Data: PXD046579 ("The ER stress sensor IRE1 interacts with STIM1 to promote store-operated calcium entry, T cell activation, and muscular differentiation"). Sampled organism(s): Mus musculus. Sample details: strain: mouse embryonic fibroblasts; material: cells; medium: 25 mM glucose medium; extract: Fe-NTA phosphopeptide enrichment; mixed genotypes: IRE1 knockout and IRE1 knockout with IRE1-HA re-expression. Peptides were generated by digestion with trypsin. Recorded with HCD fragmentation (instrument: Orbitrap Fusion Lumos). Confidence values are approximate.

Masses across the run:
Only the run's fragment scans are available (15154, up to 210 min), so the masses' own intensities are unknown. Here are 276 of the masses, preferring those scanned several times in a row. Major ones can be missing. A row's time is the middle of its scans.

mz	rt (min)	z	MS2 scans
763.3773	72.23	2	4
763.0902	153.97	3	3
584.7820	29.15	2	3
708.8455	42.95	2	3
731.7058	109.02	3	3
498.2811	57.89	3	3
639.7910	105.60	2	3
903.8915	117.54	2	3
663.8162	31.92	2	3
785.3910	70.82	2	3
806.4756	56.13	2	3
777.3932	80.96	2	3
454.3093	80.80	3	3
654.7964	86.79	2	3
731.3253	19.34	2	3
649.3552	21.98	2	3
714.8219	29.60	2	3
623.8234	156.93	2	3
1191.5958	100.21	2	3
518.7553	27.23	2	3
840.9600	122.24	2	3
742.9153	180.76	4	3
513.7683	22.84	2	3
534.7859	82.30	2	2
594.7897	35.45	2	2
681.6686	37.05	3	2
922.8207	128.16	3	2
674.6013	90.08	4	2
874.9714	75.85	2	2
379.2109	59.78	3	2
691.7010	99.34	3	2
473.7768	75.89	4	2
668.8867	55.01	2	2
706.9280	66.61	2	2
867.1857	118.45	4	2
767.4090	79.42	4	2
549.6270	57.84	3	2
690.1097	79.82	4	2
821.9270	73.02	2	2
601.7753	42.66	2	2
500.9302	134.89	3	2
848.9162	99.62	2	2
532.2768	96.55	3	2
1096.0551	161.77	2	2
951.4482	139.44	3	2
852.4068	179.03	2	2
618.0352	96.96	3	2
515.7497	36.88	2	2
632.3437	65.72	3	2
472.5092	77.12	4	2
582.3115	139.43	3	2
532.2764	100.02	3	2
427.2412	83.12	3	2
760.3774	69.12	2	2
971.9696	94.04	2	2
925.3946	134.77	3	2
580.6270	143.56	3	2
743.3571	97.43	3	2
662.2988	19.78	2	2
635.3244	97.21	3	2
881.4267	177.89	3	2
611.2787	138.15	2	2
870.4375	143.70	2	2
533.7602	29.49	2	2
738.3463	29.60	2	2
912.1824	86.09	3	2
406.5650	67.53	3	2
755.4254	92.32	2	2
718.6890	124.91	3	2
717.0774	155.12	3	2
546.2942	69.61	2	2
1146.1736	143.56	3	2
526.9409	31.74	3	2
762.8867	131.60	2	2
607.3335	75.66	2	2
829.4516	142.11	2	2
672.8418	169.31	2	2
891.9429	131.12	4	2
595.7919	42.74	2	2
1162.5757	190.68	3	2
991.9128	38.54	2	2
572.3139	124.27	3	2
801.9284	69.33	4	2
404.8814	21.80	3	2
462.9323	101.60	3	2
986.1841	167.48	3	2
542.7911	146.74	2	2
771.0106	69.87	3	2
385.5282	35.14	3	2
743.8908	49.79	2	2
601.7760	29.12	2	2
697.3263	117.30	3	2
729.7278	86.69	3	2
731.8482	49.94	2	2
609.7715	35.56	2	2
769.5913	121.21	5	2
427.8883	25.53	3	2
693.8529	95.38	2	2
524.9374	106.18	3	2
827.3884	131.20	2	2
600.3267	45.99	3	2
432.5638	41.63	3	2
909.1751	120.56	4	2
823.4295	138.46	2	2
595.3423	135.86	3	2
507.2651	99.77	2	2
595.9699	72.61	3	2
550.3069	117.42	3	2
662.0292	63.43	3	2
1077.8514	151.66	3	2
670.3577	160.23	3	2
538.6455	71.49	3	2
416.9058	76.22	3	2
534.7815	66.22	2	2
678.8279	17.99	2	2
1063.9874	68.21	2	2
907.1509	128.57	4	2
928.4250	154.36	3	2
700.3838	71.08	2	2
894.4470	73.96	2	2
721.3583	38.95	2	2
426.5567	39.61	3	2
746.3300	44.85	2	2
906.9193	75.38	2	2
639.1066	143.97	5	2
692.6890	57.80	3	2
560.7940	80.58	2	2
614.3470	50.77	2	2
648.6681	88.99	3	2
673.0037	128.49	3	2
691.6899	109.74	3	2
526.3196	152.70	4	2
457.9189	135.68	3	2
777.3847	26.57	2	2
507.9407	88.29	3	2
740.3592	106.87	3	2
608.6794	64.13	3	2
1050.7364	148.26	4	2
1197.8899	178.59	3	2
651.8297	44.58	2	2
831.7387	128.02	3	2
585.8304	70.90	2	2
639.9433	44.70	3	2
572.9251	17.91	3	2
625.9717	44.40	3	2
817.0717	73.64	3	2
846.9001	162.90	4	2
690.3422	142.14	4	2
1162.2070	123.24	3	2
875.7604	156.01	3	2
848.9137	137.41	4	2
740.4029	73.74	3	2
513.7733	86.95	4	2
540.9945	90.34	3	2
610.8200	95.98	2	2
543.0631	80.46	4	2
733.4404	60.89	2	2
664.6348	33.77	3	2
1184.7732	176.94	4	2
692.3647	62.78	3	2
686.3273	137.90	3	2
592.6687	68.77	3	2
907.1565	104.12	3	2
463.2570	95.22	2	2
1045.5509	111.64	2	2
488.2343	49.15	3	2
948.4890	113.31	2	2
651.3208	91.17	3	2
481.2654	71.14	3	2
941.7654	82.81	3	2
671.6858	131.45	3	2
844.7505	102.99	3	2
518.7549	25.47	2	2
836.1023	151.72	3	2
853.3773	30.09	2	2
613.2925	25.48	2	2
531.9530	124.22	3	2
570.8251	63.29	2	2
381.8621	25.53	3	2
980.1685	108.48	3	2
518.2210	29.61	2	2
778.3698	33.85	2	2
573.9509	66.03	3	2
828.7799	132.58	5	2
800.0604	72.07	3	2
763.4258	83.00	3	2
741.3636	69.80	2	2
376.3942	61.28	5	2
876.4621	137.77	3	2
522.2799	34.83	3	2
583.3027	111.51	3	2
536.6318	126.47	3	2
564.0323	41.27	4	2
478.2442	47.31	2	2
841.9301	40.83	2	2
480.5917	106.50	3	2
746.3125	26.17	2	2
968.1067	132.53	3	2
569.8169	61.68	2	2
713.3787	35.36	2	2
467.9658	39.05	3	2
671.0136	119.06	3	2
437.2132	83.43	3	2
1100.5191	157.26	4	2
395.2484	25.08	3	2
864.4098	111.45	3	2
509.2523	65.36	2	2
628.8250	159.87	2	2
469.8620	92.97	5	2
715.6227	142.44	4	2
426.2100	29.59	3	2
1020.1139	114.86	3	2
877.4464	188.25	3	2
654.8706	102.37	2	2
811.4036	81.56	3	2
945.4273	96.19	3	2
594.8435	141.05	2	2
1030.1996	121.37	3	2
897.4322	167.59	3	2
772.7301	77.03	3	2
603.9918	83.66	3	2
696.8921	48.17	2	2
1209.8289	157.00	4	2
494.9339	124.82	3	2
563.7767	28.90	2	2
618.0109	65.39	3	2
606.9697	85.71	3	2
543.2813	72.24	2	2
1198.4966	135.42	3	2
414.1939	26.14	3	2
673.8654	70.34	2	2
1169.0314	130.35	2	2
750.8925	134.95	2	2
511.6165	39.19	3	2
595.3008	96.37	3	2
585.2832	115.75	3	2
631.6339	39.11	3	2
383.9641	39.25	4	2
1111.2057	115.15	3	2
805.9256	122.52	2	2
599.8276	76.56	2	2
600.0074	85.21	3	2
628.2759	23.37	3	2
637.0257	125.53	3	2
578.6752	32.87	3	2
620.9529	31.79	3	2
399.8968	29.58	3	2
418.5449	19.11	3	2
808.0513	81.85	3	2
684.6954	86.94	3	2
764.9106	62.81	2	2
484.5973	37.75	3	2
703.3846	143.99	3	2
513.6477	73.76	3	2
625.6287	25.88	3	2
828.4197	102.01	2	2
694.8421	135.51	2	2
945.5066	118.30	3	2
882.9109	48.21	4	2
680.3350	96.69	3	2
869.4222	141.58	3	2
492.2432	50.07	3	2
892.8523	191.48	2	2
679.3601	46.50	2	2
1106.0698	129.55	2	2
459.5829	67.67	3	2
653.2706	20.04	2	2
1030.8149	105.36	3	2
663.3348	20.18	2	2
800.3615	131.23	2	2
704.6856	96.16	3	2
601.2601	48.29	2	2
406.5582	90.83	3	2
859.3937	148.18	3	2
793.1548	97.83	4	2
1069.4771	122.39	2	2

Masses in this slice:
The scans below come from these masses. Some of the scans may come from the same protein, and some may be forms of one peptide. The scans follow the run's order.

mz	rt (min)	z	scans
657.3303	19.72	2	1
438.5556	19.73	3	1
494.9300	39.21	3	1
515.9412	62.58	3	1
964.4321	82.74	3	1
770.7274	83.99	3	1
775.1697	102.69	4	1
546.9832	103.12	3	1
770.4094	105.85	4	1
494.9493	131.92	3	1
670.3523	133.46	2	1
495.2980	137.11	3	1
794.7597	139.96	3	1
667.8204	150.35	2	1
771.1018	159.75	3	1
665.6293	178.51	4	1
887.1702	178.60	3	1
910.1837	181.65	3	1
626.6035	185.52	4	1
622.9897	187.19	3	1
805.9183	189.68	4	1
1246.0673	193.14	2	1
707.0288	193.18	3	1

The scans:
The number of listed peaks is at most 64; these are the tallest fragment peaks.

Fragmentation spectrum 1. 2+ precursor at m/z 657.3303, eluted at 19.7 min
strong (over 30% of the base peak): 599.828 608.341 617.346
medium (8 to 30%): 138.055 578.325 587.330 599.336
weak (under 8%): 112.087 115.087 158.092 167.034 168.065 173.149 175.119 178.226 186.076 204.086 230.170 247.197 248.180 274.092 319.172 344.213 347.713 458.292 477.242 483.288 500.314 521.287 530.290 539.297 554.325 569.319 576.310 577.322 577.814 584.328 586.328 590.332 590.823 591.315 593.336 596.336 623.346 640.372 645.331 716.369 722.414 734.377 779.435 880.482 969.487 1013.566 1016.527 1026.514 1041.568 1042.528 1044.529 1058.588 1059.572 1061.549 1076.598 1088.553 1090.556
Fragment ions: 175.119 [y1+ +R], 319.172 [y3+ +GS], 477.242 [y5+ +GT], 576.310 [y6+ +V], 344.213 [b1+ +(tmt)-N], 500.314 [b2+ +R], 158.092 [y1-NH3+], 645.331 [y7-H3PO4+], 716.369 [y8-H3PO4+], 483.288 [b2-NH3+], 554.325 [b3-NH3+], 640.372 [b4-H3PO4+], 1041.568 [b9-H3PO4+], 521.287 [b9-H3PO4++], 608.341 [p-H3PO4++], 112.087 [imm. R-NH3], 230.170 [cleaved tag]
Best hit: (tmt)-NRAS(ph)VGTGSR 0.99
Protein: Armadillo repeat-containing X-linked protein 2 (Armcx2, Q6A058)

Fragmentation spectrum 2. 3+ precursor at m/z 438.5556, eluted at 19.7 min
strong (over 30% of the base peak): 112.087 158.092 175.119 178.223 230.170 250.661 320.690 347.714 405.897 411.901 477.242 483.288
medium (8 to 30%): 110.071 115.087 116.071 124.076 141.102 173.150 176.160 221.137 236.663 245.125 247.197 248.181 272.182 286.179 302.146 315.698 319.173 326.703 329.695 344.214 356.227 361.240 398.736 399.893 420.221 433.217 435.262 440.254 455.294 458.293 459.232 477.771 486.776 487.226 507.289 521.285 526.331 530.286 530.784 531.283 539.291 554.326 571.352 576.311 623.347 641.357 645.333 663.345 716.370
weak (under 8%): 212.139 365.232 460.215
The same neutral mass as scan 1, at another charge and at about the same time. The peaks in common include scan 1's b1+, y1+, y3+, y5+ and y6+.
Fragment ions: 175.119 [y1+ +R], 319.173 [y3+ +GS], 420.221 [y4+ +T], 477.242 [y5+ +G], 576.311 [y6+ +V], 344.214 [b1+ +(tmt)-N], 250.661 [b2++ +R], 571.352 [b3+ +A], 286.179 [b3++], 158.092 [y1-NH3+], 245.125 [y2-NH3+], 302.146 [y3-NH3+], 459.232 [y5-H2O+], 460.215 [y5-NH3+], 645.333 [y7-H3PO4+], 716.370 [y8-H3PO4+], 483.288 [b2-NH3+], 554.326 [b3-NH3+], 320.690 [b4-H3PO4++], 398.736 [b6-H3PO4++], 477.771 [b8-H3PO4++], 521.285 [b9-H3PO4++], 405.897 [p-H3PO4+++], 112.087 [imm. R-NH3], 230.170 [cleaved tag]
Best hit: (tmt)-NRAS(ph)VGTGSR 0.99
Protein: Armadillo repeat-containing X-linked protein 2 (Armcx2, Q6A058)

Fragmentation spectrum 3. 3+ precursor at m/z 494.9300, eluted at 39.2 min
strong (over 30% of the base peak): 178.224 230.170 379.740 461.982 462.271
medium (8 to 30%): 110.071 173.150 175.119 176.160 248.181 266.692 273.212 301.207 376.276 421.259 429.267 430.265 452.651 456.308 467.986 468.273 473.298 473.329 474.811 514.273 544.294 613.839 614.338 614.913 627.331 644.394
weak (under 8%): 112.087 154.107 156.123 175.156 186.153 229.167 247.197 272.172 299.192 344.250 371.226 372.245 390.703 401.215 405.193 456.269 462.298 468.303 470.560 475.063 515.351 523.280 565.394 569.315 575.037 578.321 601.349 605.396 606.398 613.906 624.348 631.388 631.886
Fragment ions: 376.276 [y1+ +K(tmt)], 266.692 [y2++ +R], 379.740 [y4++ +PE], 301.207 [b1+ +(tmt)-A], 372.245 [b2+ +A], 429.267 [b3+ +G], 544.294 [b4+ +D], 515.351 [y2-NH3+], 644.394 [y3-NH3+], 371.226 [y4-NH3++], 421.259 [y5-H3PO4++], 627.331 [b5-H3PO4+], 273.212 [a1+], 344.250 [a2+], 462.271 [p-H3PO4+++], 112.087 [imm. R-NH3], 230.170 [cleaved tag]
Best hit: (tmt)-AAGDT(ph)PERK(tmt) 0.99
Protein: Protein capicua homolog (Cic, Q924A2)

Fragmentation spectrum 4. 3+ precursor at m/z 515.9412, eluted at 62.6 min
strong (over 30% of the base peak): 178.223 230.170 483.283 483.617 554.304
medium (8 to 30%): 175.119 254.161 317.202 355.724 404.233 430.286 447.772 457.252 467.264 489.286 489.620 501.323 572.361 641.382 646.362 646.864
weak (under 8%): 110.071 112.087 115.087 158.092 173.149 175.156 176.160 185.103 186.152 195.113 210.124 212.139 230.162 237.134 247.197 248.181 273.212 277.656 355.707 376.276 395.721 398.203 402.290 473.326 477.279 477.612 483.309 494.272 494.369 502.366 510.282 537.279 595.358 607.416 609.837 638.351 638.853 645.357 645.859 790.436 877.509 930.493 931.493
Fragment ions: 175.119 [y1+ +R], 457.252 [y4+ +PQG], 554.304 [y5+ +P], 277.656 [y5++], 355.707 [y6++ +R], 404.233 [y7++ +P], 317.202 [b1+ +(tmt)-S], 430.286 [b2+ +L], 501.323 [b3+ +A], 572.361 [b4+ +A], 158.092 [y1-NH3+], 537.279 [y5-NH3+], 790.436 [y7-NH3+], 395.721 [y7-NH3++], 483.309 [b3-H2O+], 641.382 [b5-H3PO4+], 447.772 [b7-H3PO4++], 402.290 [a2+], 473.326 [a3+], 483.283 [p-H3PO4+++], 195.113 [int(PP)], 254.161 [int(PR)], 112.087 [imm. R-NH3], 230.170 [cleaved tag]
Best hit: (tmt)-SLAAS(ph)PRPPQGR 0.99
Protein: Dolichol-phosphate mannosyltransferase subunit 1 (Dpm1, O70152)

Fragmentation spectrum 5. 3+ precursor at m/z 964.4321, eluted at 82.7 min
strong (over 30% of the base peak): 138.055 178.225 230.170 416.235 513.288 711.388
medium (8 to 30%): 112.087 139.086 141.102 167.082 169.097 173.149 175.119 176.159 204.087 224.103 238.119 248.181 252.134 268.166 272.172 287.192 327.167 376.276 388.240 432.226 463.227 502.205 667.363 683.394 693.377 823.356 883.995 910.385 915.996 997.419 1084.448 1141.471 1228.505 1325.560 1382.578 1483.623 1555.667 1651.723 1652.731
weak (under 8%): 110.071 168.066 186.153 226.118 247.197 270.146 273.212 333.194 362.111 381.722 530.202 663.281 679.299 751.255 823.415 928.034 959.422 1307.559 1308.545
Fragment ions: 175.119 [y1+ +R], 463.227 [y5+], 679.299 [y7+ +SE], 823.356 [y9+ +GS], 910.385 [y10+ +S], 997.419 [y11+ +S], 1084.448 [y12+ +S], 1141.471 [y13+ +G], 1228.505 [y14+ +S], 1325.560 [y15+ +P], 663.281 [y15++], 1382.578 [y16+ +G], 1483.623 [y17+ +T], 1651.723 [y19+ +PA], 287.192 [b1+ +(tmt)-G], 416.235 [b2+ +E], 513.288 [b3+ +P], 711.388 [b5+ +PT], 693.377 [b5-H2O+], 388.240 [a2+], 683.394 [a5+], 141.102 [int(PA-CO)], 169.097 [int(PA)], 252.134 [int(PAT-H2O)], 270.146 [int(PAT)], 327.167 [int(PATG)], 362.111 [int(PPS(ph))], 530.202 [int(PPS(ph)PA)], 112.087 [imm. R-NH3], 230.170 [cleaved tag], 1652.731 [y19+ 13C]
Best hit: (tmt)-GEPPTPPS(ph)PAPATGPSGSSSGSSEGSSGR 0.98
Protein: Protein capicua homolog (Cic, Q924A2)

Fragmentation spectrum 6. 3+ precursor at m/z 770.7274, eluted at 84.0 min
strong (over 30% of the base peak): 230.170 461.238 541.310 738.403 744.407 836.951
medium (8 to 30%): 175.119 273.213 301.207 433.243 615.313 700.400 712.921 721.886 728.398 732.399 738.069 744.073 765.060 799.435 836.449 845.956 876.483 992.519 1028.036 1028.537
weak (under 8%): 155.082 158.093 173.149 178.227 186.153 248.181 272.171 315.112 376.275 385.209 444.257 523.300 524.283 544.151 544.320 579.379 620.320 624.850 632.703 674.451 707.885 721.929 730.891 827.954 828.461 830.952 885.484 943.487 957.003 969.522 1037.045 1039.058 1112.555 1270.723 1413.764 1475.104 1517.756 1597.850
Fragment ions: 175.119 [y1+ +R], 444.257 [y4+ +PAT], 541.310 [y5+ +P], 301.207 [b1+ +(tmt)-A], 461.238 [b2+ +C(cam)], 615.313 [b4+ +PG], 728.398 [b5+ +L], 799.435 [b6+ +A], 943.487 [b8+ +GS], 158.093 [y1-NH3+], 523.300 [y5-H2O+], 524.283 [y5-NH3+], 1413.764 [y13-H3PO4+], 827.954 [y16-H3PO4++], 876.483 [y17-H3PO4++], 836.449 [b14-H3PO4++], 273.213 [a1+], 433.243 [a2+], 700.400 [a5+], 738.069 [p-H3PO4+++], 315.112 [int(C(cam)PG)], 230.170 [cleaved tag], 828.461 [y16-H3PO4++ 13C], 836.951 [b14-H3PO4++ 13C]
Best hit: (tmt)-AC(cam)PGLAGSASGSK(tmt)S(ph)PPATR 0.85; (tmt)-AC(cam)PGLAGSAS(ph)GSK(tmt)SPPATR 0.05; (tmt)-AC(cam)PGLAGSASGS(ph)K(tmt)SPPATR 0.05
Too few site-determining ions to place the modification firmly.
Protein: Protein capicua homolog (Cic, Q924A2)

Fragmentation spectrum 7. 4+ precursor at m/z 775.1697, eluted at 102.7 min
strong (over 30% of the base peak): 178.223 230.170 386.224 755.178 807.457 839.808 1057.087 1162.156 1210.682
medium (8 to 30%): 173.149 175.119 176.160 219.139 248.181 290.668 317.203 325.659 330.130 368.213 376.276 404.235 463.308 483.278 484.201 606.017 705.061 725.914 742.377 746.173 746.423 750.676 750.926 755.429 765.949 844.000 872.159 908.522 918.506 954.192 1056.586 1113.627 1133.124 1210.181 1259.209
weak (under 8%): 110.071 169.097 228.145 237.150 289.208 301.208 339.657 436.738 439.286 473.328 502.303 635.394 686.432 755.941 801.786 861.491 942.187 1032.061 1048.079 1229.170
Fragment ions: 376.276 [y1+ +K(tmt)], 463.308 [y2+ +S], 635.394 [y4+ +TA], 861.491 [y6+ +PE], 918.506 [y7+ +G], 765.949 [y11++], 844.000 [y12++ +R], 908.522 [y13++ +E], 606.017 [y13+++], 1057.087 [y16++ +PAE], 705.061 [y16+++], 1113.627 [y17++ +L], 1162.156 [y18++ +P], 1210.682 [y19++ +P], 807.457 [y19+++], 1259.209 [y20++ +P], 839.808 [y20+++], 872.159 [y21+++ +P], 317.203 [b1+ +(tmt)-S], 484.201 [b2+ +S(ph)], 746.423 [y5-H2O+], 1048.079 [y16-H2O++], 386.224 [b2-H3PO4+], 483.278 [b3-H3PO4+], 289.208 [a1+], 750.676 [p-H3PO4++++], 169.097 [int(PA)], 330.130 [int(AEE)], 502.303 [int(PPPPL)], 230.170 [cleaved tag], 750.926 [p-H3PO4++++ 13C]
Best hit: (tmt)-SS(ph)PPPPLPAEERPGTK(tmt)GPETASK(tmt) 0.98
Protein: Protein capicua homolog (Cic, Q924A2)

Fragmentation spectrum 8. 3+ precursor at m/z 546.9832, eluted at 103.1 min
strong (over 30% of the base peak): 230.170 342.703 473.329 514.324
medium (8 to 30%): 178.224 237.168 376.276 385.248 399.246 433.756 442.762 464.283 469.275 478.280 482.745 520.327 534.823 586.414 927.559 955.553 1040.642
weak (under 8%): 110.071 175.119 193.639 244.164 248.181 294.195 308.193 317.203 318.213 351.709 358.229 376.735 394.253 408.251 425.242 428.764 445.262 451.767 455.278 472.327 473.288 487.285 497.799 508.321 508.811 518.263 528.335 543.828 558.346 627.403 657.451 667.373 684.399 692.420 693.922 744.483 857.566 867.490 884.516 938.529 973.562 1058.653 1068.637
Fragment ions: 376.276 [y1+ +K(tmt)], 473.329 [y2+ +P], 237.168 [y2++], 586.414 [y3+ +L], 657.451 [y4+ +A], 744.483 [y5+ +S], 857.566 [y6+ +L], 193.639 [b1++ +(tmt)-R], 244.164 [b2++ +T], 308.193 [b3++ +Q], 684.399 [b4-H3PO4+], 342.703 [b4-H3PO4++], 399.246 [b5-H3PO4++], 884.516 [b6-H3PO4+], 442.762 [b6-H3PO4++], 482.745 [b6-H2O++], 955.553 [b7-H3PO4+], 478.280 [b7-H3PO4++], 518.263 [b7-H2O++], 1068.637 [b8-H3PO4+], 534.823 [b8-H3PO4++], 514.324 [p-H3PO4+++], 385.248 [int(LSAL)], 230.170 [cleaved tag]
Best hit: (tmt)-RTQS(ph)LSALPK(tmt) 0.98
Protein: Protein capicua homolog (Cic, Q924A2)

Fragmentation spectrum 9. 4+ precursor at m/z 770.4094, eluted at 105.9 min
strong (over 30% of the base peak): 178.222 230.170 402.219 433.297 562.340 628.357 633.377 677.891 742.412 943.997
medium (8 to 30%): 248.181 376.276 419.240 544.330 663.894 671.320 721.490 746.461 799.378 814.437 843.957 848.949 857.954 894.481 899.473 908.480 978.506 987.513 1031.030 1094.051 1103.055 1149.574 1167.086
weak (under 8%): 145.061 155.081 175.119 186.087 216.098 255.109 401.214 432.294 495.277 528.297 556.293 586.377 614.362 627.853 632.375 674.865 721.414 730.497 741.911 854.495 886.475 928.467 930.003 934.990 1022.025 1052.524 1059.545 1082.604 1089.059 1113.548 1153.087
Fragment ions: 376.276 [y1+ +K(tmt)], 433.297 [y2+ +G], 562.340 [y3+ +E], 633.377 [y4+ +A], 746.461 [y5+ +L], 402.219 [b2+ +(tmt)-GD], 556.293 [b4+ +PG], 671.320 [b5+ +D], 799.378 [b6+ +Q], 628.357 [b8++ +VK(tmt)], 677.891 [b9++ +V], 742.412 [b10++ +E], 814.437 [b12++ +GS], 857.954 [b13++ +S], 908.480 [b14++ +T], 943.997 [b15++ +A], 987.513 [b16++ +S], 1031.030 [b17++ +S], 1059.545 [b18++ +G], 1103.055 [b19++ +S], 1167.086 [b20++ +Q], 544.330 [y3-H2O+], 848.949 [b13-H2O++], 899.473 [b14-H2O++], 934.990 [b15-H2O++], 978.506 [b16-H2O++], 1022.025 [b17-H2O++], 1094.051 [b19-H2O++], 528.297 [a4+], 145.061 [int(GS)], 155.081 [int(PG)], 216.098 [int(SQ)], 586.377 [int(K(tmt)VE)], 854.495 [int(PGDQVK(tmt))], 230.170 [cleaved tag]
Best hit: (tmt)-GDPGDQVK(tmt)VEGSSTASSGSQLAEGK(tmt) 0.99
Protein: Constitutive coactivator of PPAR-gamma-like protein 1 (FAM120A, Q6A0A9)

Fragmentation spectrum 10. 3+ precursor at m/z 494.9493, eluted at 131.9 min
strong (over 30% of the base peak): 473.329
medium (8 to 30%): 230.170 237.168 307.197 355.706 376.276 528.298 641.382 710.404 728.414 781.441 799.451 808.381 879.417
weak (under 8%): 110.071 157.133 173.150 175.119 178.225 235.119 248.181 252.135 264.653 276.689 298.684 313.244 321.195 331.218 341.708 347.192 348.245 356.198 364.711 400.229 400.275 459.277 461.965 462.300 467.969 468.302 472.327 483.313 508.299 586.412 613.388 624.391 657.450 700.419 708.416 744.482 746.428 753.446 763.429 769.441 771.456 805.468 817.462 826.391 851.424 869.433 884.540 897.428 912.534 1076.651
Against scan 8, this peptide measures about 156.10 Da lighter. Recurring here: scan 8's y1+, y2+, y2++, y3+, y4+ and y5+.
Fragment ions: 376.276 [y1+ +K(tmt)], 473.329 [y2+ +P], 237.168 [y2++], 586.412 [y3+ +L], 657.450 [y4+ +A], 744.482 [y5+ +S], 331.218 [b1+ +(tmt)-T], 459.277 [b2+ +Q], 826.391 [b5+ +S(ph)LS], 897.428 [b6+ +A], 528.298 [b3-H3PO4+], 641.382 [b4-H3PO4+], 728.414 [b5-H3PO4+], 808.381 [b5-H2O+], 799.451 [b6-H3PO4+], 879.417 [b6-H2O+], 912.534 [b7-H3PO4+], 869.433 [a6+], 230.170 [cleaved tag]
Best hit: (tmt)-TQS(ph)LSALPK(tmt) 0.99
Protein: Protein capicua homolog (Cic, Q924A2)

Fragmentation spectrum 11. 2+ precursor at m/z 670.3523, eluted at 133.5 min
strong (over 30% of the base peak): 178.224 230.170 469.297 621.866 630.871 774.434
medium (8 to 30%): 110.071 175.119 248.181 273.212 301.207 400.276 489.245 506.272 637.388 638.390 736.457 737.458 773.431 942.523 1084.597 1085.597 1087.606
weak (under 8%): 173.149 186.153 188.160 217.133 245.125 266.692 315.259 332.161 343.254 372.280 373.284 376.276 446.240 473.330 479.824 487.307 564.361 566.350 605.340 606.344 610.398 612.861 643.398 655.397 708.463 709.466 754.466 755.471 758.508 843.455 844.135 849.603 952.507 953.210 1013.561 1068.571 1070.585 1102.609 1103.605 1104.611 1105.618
Fragment ions: 175.119 [y1+ +R], 506.272 [y4+ +PFS], 605.340 [y5+ +V], 773.431 [y7+ +PA], 301.207 [b1+ +(tmt)-A], 400.276 [b2+ +V], 245.125 [y2-NH3+], 489.245 [y4-NH3+], 469.297 [b3-H3PO4+], 566.350 [b4-H3PO4+], 637.388 [b5-H3PO4+], 736.457 [b6-H3PO4+], 273.212 [a1+], 372.280 [a2+], 332.161 [int(PFS)], 230.170 [cleaved tag]
Best hit: (tmt)-AVS(ph)PAVPFSR 0.99
Protein: Protein capicua homolog (Cic, Q924A2)

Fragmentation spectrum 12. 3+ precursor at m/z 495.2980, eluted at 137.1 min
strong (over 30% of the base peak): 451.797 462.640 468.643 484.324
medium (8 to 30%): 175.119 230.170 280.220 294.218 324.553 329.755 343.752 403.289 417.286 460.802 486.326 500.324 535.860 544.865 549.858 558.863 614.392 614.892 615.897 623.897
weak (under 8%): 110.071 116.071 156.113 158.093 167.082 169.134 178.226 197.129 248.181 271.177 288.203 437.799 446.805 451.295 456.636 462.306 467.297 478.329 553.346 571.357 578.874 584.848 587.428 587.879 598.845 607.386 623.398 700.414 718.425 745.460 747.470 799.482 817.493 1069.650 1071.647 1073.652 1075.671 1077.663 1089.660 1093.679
Fragment ions: 175.119 [y1+ +R], 288.203 [y2+ +I], 484.324 [y4+ +PV], 587.428 [b1+ +(tmt)-K(tmt)], 294.218 [b1++], 343.752 [b2++ +V], 417.286 [b3++ +F], 598.845 [b6++ +S(ph)PV], 158.093 [y1-NH3+], 271.177 [y2-NH3+], 467.297 [y4-NH3+], 553.346 [y5-H3PO4+], 700.414 [y6-H3PO4+], 799.482 [y7-H3PO4+], 451.797 [b4-H3PO4++], 500.324 [b5-H3PO4++], 549.858 [b6-H3PO4++], 462.640 [p-H3PO4+++], 169.134 [int(PV-CO)], 197.129 [int(PV)], 230.170 [cleaved tag]
Best hit: (tmt)-K(tmt)VFS(ph)PVIR 0.99
Protein: Protein capicua homolog (Cic, Q924A2)

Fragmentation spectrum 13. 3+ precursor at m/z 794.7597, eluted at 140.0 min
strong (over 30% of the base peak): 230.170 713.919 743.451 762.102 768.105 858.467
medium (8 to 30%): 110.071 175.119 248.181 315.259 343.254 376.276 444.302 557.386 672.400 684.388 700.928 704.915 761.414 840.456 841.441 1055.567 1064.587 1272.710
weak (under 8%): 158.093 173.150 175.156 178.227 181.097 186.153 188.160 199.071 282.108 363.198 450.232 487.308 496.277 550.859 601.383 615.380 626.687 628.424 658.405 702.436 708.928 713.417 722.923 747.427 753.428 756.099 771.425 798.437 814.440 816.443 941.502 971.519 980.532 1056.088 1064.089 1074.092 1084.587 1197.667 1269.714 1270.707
Fragment ions: 175.119 [y1+ +R], 363.198 [y3+ +ST], 450.232 [y4+ +S], 761.414 [y7+ +PTL], 858.467 [y8+ +P], 343.254 [b1+ +(tmt)-L], 444.302 [b2+ +T], 557.386 [b3+ +L], 628.424 [b4+ +A], 743.451 [b5+ +D], 550.859 [b6++ +K(tmt)], 615.380 [b7++ +E], 672.400 [b8++ +N], 158.093 [y1-NH3+], 840.456 [y8-H2O+], 841.441 [y8-NH3+], 941.502 [y9-H3PO4+], 771.425 [y12-H3PO4++], 971.519 [y16-H3PO4++], 713.919 [b9-H3PO4++], 315.259 [a1+], 762.102 [p-H3PO4+++], 487.308 [int(K(tmt)E)], 496.277 [int(PPTLS)], 230.170 [cleaved tag]
Best hit: (tmt)-LTLADK(tmt)ENT(ph)PPTLSSTR 0.99
Protein: Ribonucleoside-diphosphate reductase subunit M2 (Rrm2, P11157)

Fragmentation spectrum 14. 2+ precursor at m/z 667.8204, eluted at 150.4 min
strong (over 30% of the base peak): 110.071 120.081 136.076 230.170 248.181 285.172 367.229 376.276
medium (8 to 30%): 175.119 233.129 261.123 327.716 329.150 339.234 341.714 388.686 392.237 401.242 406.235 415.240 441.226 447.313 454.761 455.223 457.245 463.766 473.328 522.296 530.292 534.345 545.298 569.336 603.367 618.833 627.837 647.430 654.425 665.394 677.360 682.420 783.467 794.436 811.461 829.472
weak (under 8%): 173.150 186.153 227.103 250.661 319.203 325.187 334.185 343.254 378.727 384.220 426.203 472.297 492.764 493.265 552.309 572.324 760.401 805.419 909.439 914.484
Fragment ions: 329.150 [y2+ +YF], 426.203 [y3+ +P], 909.439 [b5+], 455.223 [b5++], 569.336 [b3-H3PO4+], 682.420 [b4-H3PO4+], 341.714 [b4-H3PO4++], 811.461 [b5-H3PO4+], 406.235 [b5-H3PO4++], 454.761 [b6-H3PO4++], 618.833 [p-H3PO4++], 120.081 [imm. F], 136.076 [imm. Y], 230.170 [cleaved tag]
Best hit: (tmt)-RNS(ph)LEPYF 0.99
Protein: Interferon-activable protein 203 (Ifi203, O35368)

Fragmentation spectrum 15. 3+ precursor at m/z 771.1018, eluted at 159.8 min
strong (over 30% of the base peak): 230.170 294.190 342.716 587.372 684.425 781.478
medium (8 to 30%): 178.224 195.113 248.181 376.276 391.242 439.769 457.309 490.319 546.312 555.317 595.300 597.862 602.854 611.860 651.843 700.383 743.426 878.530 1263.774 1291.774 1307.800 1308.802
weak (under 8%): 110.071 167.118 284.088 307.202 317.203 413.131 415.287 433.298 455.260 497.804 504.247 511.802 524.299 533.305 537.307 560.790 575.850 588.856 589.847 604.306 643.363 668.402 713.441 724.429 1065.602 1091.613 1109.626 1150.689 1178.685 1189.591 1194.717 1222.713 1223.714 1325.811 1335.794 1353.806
Fragment ions: 376.276 [y1+ +K(tmt)], 433.298 [y2+ +G], 490.319 [y3+ +G], 587.372 [y4+ +P], 294.190 [y4++], 684.425 [y5+ +P], 342.716 [y5++], 781.478 [y6+ +P], 391.242 [y6++], 878.530 [y7+ +P], 439.769 [y7++], 457.309 [b2+ +(tmt)-AR], 504.247 [b8++], 560.790 [b9++ +L], 604.306 [b10++ +S], 415.287 [y2-H2O+], 724.429 [b5-H3PO4+], 455.260 [b8-H3PO4++], 511.802 [b9-H3PO4++], 1109.626 [b10-H3PO4+], 1189.591 [b10-H2O+], 555.317 [b10-H3PO4++], 595.300 [b10-H2O++], 1222.713 [b11-H3PO4+], 611.860 [b11-H3PO4++], 651.843 [b11-H2O++], 1335.794 [b12-H3PO4+], 668.402 [b12-H3PO4++], 167.118 [int(PP-CO)], 195.113 [int(PP)], 230.170 [cleaved tag], 1223.714 [b11-H3PO4+ 13C]
Best hit: (tmt)-ARPTS(ph)AGGLSLLPPPPGGK(tmt) 0.75; (tmt)-ARPT(ph)SAGGLSLLPPPPGGK(tmt) 0.20
Too few site-determining ions to place the modification firmly.
Protein: Adaptin ear-binding coat-associated protein 2 (Necap2, Q9D1J1)

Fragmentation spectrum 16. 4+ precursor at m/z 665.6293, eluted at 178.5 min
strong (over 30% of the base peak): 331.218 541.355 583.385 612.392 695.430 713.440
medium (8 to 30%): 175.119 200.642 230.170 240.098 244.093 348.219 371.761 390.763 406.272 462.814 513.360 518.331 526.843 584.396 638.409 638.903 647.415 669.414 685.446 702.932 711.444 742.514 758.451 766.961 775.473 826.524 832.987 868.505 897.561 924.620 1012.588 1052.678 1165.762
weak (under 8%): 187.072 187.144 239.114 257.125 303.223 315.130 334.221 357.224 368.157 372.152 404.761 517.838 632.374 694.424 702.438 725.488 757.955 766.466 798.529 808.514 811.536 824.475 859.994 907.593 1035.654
Fragment ions: 175.119 [y1+ +R], 742.514 [y4+ +PLK(tmt)], 371.761 [y4++], 632.374 [y8++], 331.218 [b1+ +(tmt)-T], 541.355 [b3+ +PL], 612.392 [b4+ +A], 713.440 [b5+ +T], 826.524 [b6+ +I], 897.561 [b7+ +A], 1012.588 [b8+ +D], 725.488 [y4-NH3+], 811.536 [y5-H3PO4+], 406.272 [y5-H3PO4++], 924.620 [y6-H3PO4+], 462.814 [y6-H3PO4++], 1052.678 [y7-H3PO4+], 526.843 [y7-H3PO4++], 1165.762 [y8-H3PO4+], 583.385 [y8-H3PO4++], 647.415 [y9-H3PO4++], 711.444 [y10-H3PO4++], 775.473 [y11-H3PO4++], 832.987 [y12-H3PO4++], 868.505 [y13-H3PO4++], 695.430 [b5-H2O+], 808.514 [b6-H2O+], 303.223 [a1+], 513.360 [a3+], 584.396 [a4+], 685.446 [a5+], 798.529 [a6+], 187.072 [int(AD)], 244.093 [int(DQ)], 257.125 [int(QQ)], 315.130 [int(ADQ)], 372.152 [int(DQQ)], 230.170 [cleaved tag]
Best hit: (tmt)-TPLATIADQQQLQLS(ph)PLK(tmt)R 0.99
Protein: Ribonucleoside-diphosphate reductase subunit M2 (Rrm2, P11157)

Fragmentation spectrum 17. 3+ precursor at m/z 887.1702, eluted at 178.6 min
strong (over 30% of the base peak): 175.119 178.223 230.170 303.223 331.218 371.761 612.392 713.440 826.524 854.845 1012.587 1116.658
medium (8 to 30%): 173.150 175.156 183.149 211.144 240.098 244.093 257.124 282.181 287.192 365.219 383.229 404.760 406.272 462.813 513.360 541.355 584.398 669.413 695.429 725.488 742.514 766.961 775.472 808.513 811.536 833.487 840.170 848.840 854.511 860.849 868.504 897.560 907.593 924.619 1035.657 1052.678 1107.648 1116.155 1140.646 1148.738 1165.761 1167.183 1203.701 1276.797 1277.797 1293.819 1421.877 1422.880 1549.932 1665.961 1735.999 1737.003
Same neutral mass as scan 16, in a different charge state and at about the same time. Recurring here: that scan's b4+, b5+, b6+, b7+, b8+, y1+, y4+ and y4++.
Fragment ions: 175.119 [y1+ +R], 742.514 [y4+ +PLK(tmt)], 371.761 [y4++], 331.218 [b1+ +(tmt)-T], 541.355 [b3+ +PL], 612.392 [b4+ +A], 713.440 [b5+ +T], 826.524 [b6+ +I], 897.560 [b7+ +A], 1012.587 [b8+ +D], 1140.646 [b9+ +Q], 725.488 [y4-NH3+], 811.536 [y5-H3PO4+], 406.272 [y5-H3PO4++], 924.619 [y6-H3PO4+], 462.813 [y6-H3PO4++], 1052.678 [y7-H3PO4+], 1165.761 [y8-H3PO4+], 1293.819 [y9-H3PO4+], 1421.877 [y10-H3PO4+], 1549.932 [y11-H3PO4+], 775.472 [y11-H3PO4++], 1735.999 [y13-H3PO4+], 868.504 [y13-H3PO4++], 1116.155 [y18-H3PO4++], 695.429 [b5-H2O+], 808.513 [b6-H2O+], 303.223 [a1+], 513.360 [a3+], 584.398 [a4+], 854.511 [p-H3PO4+++], 183.149 [int(PL-CO)], 211.144 [int(PL)], 244.093 [int(DQ)], 257.124 [int(QQ)], 282.181 [int(PLA)], 383.229 [int(PLAT)], 230.170 [cleaved tag], 1422.880 [y10-H3PO4+ 13C], 1737.003 [y13-H3PO4+ 13C]
Best hit: (tmt)-TPLATIADQQQLQLS(ph)PLK(tmt)R 0.99
Protein: Ribonucleoside-diphosphate reductase subunit M2 (Rrm2, P11157)

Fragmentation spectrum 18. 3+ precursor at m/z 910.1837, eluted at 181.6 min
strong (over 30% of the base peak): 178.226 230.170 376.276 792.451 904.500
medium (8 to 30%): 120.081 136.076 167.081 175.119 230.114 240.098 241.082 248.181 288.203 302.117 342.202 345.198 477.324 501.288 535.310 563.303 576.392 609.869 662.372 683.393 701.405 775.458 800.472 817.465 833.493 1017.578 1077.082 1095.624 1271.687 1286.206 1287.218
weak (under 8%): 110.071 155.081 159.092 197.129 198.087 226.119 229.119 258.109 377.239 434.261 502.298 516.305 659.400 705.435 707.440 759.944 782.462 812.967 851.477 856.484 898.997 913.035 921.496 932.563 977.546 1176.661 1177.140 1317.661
Fragment ions: 376.276 [y1+ +K(tmt)], 477.324 [y2+ +T], 576.392 [y3+ +V], 705.435 [y4+ +E], 833.493 [y5+ +Q], 932.563 [y6+ +V], 1095.624 [y7+ +Y], 812.967 [y10++ +GK(tmt)D], 856.484 [y11++ +S], 913.035 [y12++ +I], 977.546 [y13++ +E], 1176.661 [y17++], 377.239 [b1+ +(tmt)-F], 434.261 [b2+ +G], 563.303 [b3+ +E], 662.372 [b4+ +V], 775.458 [b5+ +L], 904.500 [b6+ +E], 1017.578 [b7+ +I], 759.944 [b10++ +SGK(tmt)], 817.465 [b11++ +D], 898.997 [b12++ +Y], 1077.082 [b15++ +VQE], 1177.140 [b17++ +VT], 535.310 [a3+], 342.202 [int(EVL)], 120.081 [imm. F], 136.076 [imm. Y], 230.170 [cleaved tag]
Best hit: (tmt)-FGEVLEISGK(tmt)DYVQEVTK(tmt) 0.99
Protein: Phosducin-like protein 3 (Pdcl3, Q8BVF2)

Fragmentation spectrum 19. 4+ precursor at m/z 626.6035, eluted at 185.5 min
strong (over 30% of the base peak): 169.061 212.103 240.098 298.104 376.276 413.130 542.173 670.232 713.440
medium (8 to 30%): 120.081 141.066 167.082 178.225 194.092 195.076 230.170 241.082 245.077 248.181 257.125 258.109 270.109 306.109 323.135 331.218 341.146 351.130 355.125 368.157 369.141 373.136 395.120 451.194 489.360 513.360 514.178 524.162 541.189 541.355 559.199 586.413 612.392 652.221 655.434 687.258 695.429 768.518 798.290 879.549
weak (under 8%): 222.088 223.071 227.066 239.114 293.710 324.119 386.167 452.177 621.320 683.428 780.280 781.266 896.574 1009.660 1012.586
Against scan 16, the neutral mass is about 156.10 Da lighter. Recurring here: that scan's b1+, b3+, b4+, b5+ and b8+. Moved by the same mass, divided by the ion's charge: scan 16's y4+ to 586.413 (y3+ here), y4++ to 293.710 (y3++ here).
Fragment ions: 376.276 [y1+ +K(tmt)], 489.360 [y2+ +L], 586.413 [y3+ +P], 293.710 [y3++], 331.218 [b1+ +(tmt)-T], 541.355 [b3+ +PL], 612.392 [b4+ +A], 713.440 [b5+ +T], 1012.586 [b8+ +IAD], 655.434 [y4-H3PO4+], 768.518 [y5-H3PO4+], 896.574 [y6-H3PO4+], 1009.660 [y7-H3PO4+], 695.429 [b5-H2O+], 879.549 [b7-H2O+], 513.360 [a3+], 230.170 [cleaved tag]
Best hit: (tmt)-TPLATIADQQQLQLS(ph)PLK(tmt) 0.99
Protein: Ribonucleoside-diphosphate reductase subunit M2 (Rrm2, P11157)

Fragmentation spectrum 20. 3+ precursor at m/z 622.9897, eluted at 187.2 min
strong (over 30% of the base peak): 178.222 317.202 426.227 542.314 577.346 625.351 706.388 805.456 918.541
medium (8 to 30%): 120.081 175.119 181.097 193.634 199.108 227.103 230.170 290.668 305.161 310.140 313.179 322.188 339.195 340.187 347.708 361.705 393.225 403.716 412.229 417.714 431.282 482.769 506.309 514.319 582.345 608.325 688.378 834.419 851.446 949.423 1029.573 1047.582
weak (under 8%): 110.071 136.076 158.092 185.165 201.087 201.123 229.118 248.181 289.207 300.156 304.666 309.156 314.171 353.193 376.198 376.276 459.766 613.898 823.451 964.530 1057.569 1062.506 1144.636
Fragment ions: 175.119 [y1+ +R], 322.188 [y2+ +F], 393.225 [y3+ +A], 506.309 [y4+ +L], 577.346 [y5+ +A], 706.388 [y6+ +E], 805.456 [y7+ +V], 918.541 [y8+ +L], 1047.582 [y9+ +E], 1144.636 [y10+ +P], 317.202 [b1+ +(tmt)-S], 542.314 [b3+ +PQ], 949.423 [b6+ +T(ph)PE], 1062.506 [b7+ +L], 158.092 [y1-NH3+], 305.161 [y2-NH3+], 376.198 [y3-NH3+], 688.378 [y6-H2O+], 1029.573 [y9-H2O+], 625.351 [b4-H3PO4+], 851.446 [b6-H3PO4+], 964.530 [b7-H3PO4+], 289.207 [a1+], 514.319 [a3+], 199.108 [int(PE-CO)], 201.087 [int(EA)], 201.123 [int(VE-CO)], 227.103 [int(PE)], 229.118 [int(VE)], 300.156 [int(VEA)], 314.171 [int(EAL)], 340.187 [int(PEL)], 120.081 [imm. F], 230.170 [cleaved tag]
Best hit: (tmt)-SPQT(ph)PELVEALAFR 0.99
Protein: Constitutive coactivator of PPAR-gamma-like protein 1 (FAM120A, Q6A0A9)

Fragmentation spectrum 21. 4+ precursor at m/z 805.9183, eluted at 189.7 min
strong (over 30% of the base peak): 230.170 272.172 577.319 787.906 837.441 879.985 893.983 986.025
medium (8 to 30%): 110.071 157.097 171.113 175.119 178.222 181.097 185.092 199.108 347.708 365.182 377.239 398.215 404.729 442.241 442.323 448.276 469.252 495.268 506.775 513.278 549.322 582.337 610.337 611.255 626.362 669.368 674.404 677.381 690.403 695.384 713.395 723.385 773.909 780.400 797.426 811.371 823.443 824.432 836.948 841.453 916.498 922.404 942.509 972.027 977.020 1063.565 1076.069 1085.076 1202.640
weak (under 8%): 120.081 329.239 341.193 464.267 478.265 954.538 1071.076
Fragment ions: 175.119 [y1+ +R], 272.172 [y2+ +P], 611.255 [y5+ +ATS(ph)], 811.371 [y7+ +SL], 377.239 [b1+ +(tmt)-F], 448.276 [b2+ +A], 577.319 [b3+ +E], 690.403 [b4+ +L], 916.498 [b6+ +PE], 1063.565 [b7+ +F], 610.337 [b8++ +R], 723.385 [b10++ +PE], 787.906 [b11++ +E], 837.441 [b12++ +V], 893.983 [b13++ +L], 942.509 [b14++ +P], 986.025 [b15++ +S], 1085.076 [b17++ +PT], 341.193 [y3-H3PO4+], 442.241 [y4-H3PO4+], 513.278 [y5-H3PO4+], 626.362 [y6-H3PO4+], 713.395 [y7-H3PO4+], 841.453 [y8-H3PO4+], 922.404 [y8-NH3+], 954.538 [y9-H3PO4+], 1202.640 [b8-NH3+], 977.020 [b15-H2O++], 1076.069 [b17-H2O++], 549.322 [a3+], 157.097 [int(PS-CO)], 171.113 [int(PT-CO)], 181.097 [int(PT-H2O)], 185.092 [int(PS)], 199.108 [int(PT)], 120.081 [imm. F], 230.170 [cleaved tag]
Best hit: (tmt)-FAELPEFRPEEVLPSPTLQSLATS(ph)PR 0.98
Protein: Protein capicua homolog (Cic, Q924A2)

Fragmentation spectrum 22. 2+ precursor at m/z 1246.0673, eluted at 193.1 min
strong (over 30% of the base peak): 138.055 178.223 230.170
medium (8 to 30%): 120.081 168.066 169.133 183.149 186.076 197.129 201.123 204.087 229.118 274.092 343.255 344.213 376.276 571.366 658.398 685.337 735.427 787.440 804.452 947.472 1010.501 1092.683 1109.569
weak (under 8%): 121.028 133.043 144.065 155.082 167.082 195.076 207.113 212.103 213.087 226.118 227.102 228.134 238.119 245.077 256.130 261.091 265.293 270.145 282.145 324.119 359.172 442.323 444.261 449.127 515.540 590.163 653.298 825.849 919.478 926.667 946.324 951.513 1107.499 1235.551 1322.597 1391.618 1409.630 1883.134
Fragment ions: 343.255 [b1+ +(tmt)-L], 442.323 [b2+ +V], 571.366 [b3+ +E], 658.398 [b4+ +S], 787.440 [b5+ +E], 947.472 [b6+ +C(cam)], 1107.499 [b7+ +C(cam)], 1235.551 [b8+ +Q], 1322.597 [b9+ +S], 1409.630 [b10+ +S], 245.077 [y2-H2O+], 1391.618 [b10-H2O+], 919.478 [a6+], 120.081 [imm. F], 133.043 [imm. C(cam)], 230.170 [cleaved tag]
Best hit: (tmt)-LVESEC(cam)C(cam)QSSLVEMIFSED 0.99
Protein: Thioredoxin domain-containing protein 17 (Txndc17, Q9CQM5)

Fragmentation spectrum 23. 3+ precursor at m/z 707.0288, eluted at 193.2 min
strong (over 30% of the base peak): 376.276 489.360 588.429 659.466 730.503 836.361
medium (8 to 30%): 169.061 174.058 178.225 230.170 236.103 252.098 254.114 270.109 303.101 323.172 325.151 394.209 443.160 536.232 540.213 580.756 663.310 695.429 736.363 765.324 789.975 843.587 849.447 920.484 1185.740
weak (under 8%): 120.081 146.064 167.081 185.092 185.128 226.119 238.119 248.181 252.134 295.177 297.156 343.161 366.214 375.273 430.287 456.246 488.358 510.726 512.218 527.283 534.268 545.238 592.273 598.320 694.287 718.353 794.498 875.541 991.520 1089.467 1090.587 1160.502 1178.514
Fragment ions: 376.276 [y1+ +K(tmt)], 489.360 [y2+ +L], 588.429 [y3+ +V], 659.466 [y4+ +A], 730.503 [y5+ +A], 843.587 [y6+ +L], 1185.740 [y10+], 789.975 [y15++], 174.058 [b1+ +(ac)-M], 303.101 [b2+ +E], 443.160 [b4-H3PO4+], 540.213 [b5-H3PO4+], 694.287 [b7-H3PO4+], 765.324 [b8-H3PO4+], 836.361 [b9-H3PO4+], 1178.514 [b13-H3PO4+], 146.064 [a1+], 167.081 [int(PS-H2O)], 185.092 [int(PS)], 185.128 [int(AL)], 226.119 [int(PGA)], 252.134 [int(PPG)], 297.156 [int(PGAA)], 323.172 [int(PPGA)], 343.161 [int(APSS)], 394.209 [int(PPGAA)], 456.246 [int(PSSAL)], 527.283 [int(PSSALA)], 230.170 [cleaved tag]
Best hit: (ac)-MEGT(ph)PPGAAPSSALAAVLK(tmt) 0.99
Protein: Deoxyhypusine synthase (Dhps, Q3TXU5)

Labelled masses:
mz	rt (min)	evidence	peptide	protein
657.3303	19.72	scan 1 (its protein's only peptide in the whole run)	(tmt)-NRAS(ph)VGTGSR	Armcx2 (rests on one peptide)
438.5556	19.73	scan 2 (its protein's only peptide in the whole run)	(tmt)-NRAS(ph)VGTGSR	Armcx2 (rests on one peptide)
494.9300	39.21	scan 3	(tmt)-AAGDT(ph)PERK(tmt)	Cic
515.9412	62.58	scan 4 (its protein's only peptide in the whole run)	(tmt)-SLAAS(ph)PRPPQGR	Dpm1 (rests on one peptide)
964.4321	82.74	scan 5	(tmt)-GEPPTPPS(ph)PAPATGPSGSSSGSSEGSSGR	Cic
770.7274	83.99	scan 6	(tmt)-AC(cam)PGLAGSASGSK(tmt)S(ph)PPATR (site uncertain)	Cic
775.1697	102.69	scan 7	(tmt)-SS(ph)PPPPLPAEERPGTK(tmt)GPETASK(tmt)	Cic
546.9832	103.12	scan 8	(tmt)-RTQS(ph)LSALPK(tmt)	Cic
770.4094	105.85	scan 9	(tmt)-GDPGDQVK(tmt)VEGSSTASSGSQLAEGK(tmt)	FAM120A
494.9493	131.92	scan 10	(tmt)-TQS(ph)LSALPK(tmt)	Cic
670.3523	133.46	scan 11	(tmt)-AVS(ph)PAVPFSR	Cic
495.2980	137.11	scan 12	(tmt)-K(tmt)VFS(ph)PVIR	Cic
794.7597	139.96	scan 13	(tmt)-LTLADK(tmt)ENT(ph)PPTLSSTR	Rrm2
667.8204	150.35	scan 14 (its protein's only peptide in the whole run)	(tmt)-RNS(ph)LEPYF	Ifi203 (rests on one peptide)
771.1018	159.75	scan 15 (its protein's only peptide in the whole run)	(tmt)-ARPTS(ph)AGGLSLLPPPPGGK(tmt) (site uncertain)	Necap2 (rests on one peptide)
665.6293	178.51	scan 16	(tmt)-TPLATIADQQQLQLS(ph)PLK(tmt)R	Rrm2
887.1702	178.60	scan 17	(tmt)-TPLATIADQQQLQLS(ph)PLK(tmt)R	Rrm2
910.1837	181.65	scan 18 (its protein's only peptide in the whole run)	(tmt)-FGEVLEISGK(tmt)DYVQEVTK(tmt)	Pdcl3 (rests on one peptide)
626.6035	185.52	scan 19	(tmt)-TPLATIADQQQLQLS(ph)PLK(tmt)	Rrm2
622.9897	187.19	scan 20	(tmt)-SPQT(ph)PELVEALAFR	FAM120A
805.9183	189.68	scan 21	(tmt)-FAELPEFRPEEVLPSPTLQSLATS(ph)PR	Cic
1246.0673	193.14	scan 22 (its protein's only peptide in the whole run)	(tmt)-LVESEC(cam)C(cam)QSSLVEMIFSED	Txndc17 (rests on one peptide)
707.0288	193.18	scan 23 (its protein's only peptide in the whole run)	(ac)-MEGT(ph)PPGAAPSSALAAVLK(tmt)	Dhps (rests on one peptide)

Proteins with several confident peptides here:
- Scans 3, 5, 6, 7, 8, 10, 11, 12 and 21: 9 peptides of Protein capicua homolog (Cic, Q924A2). These scans cover residues 7-25, 764-773, 1077-1086, 1400-1407, 2147-2169, 2188-2225 and 2261-2286 of its 2510 residues.
- Scans 9 and 20: 2 peptides of Constitutive coactivator of PPAR-gamma-like protein 1 (FAM120A, Q6A0A9). These scans cover residues 493-517 and 650-663 of its 1112 residues.
- Scans 13, 16, 17 and 19: 3 peptides of Ribonucleoside-diphosphate reductase subunit M2 (Rrm2, P11157). These scans cover residues 6-41 of its 390 residues.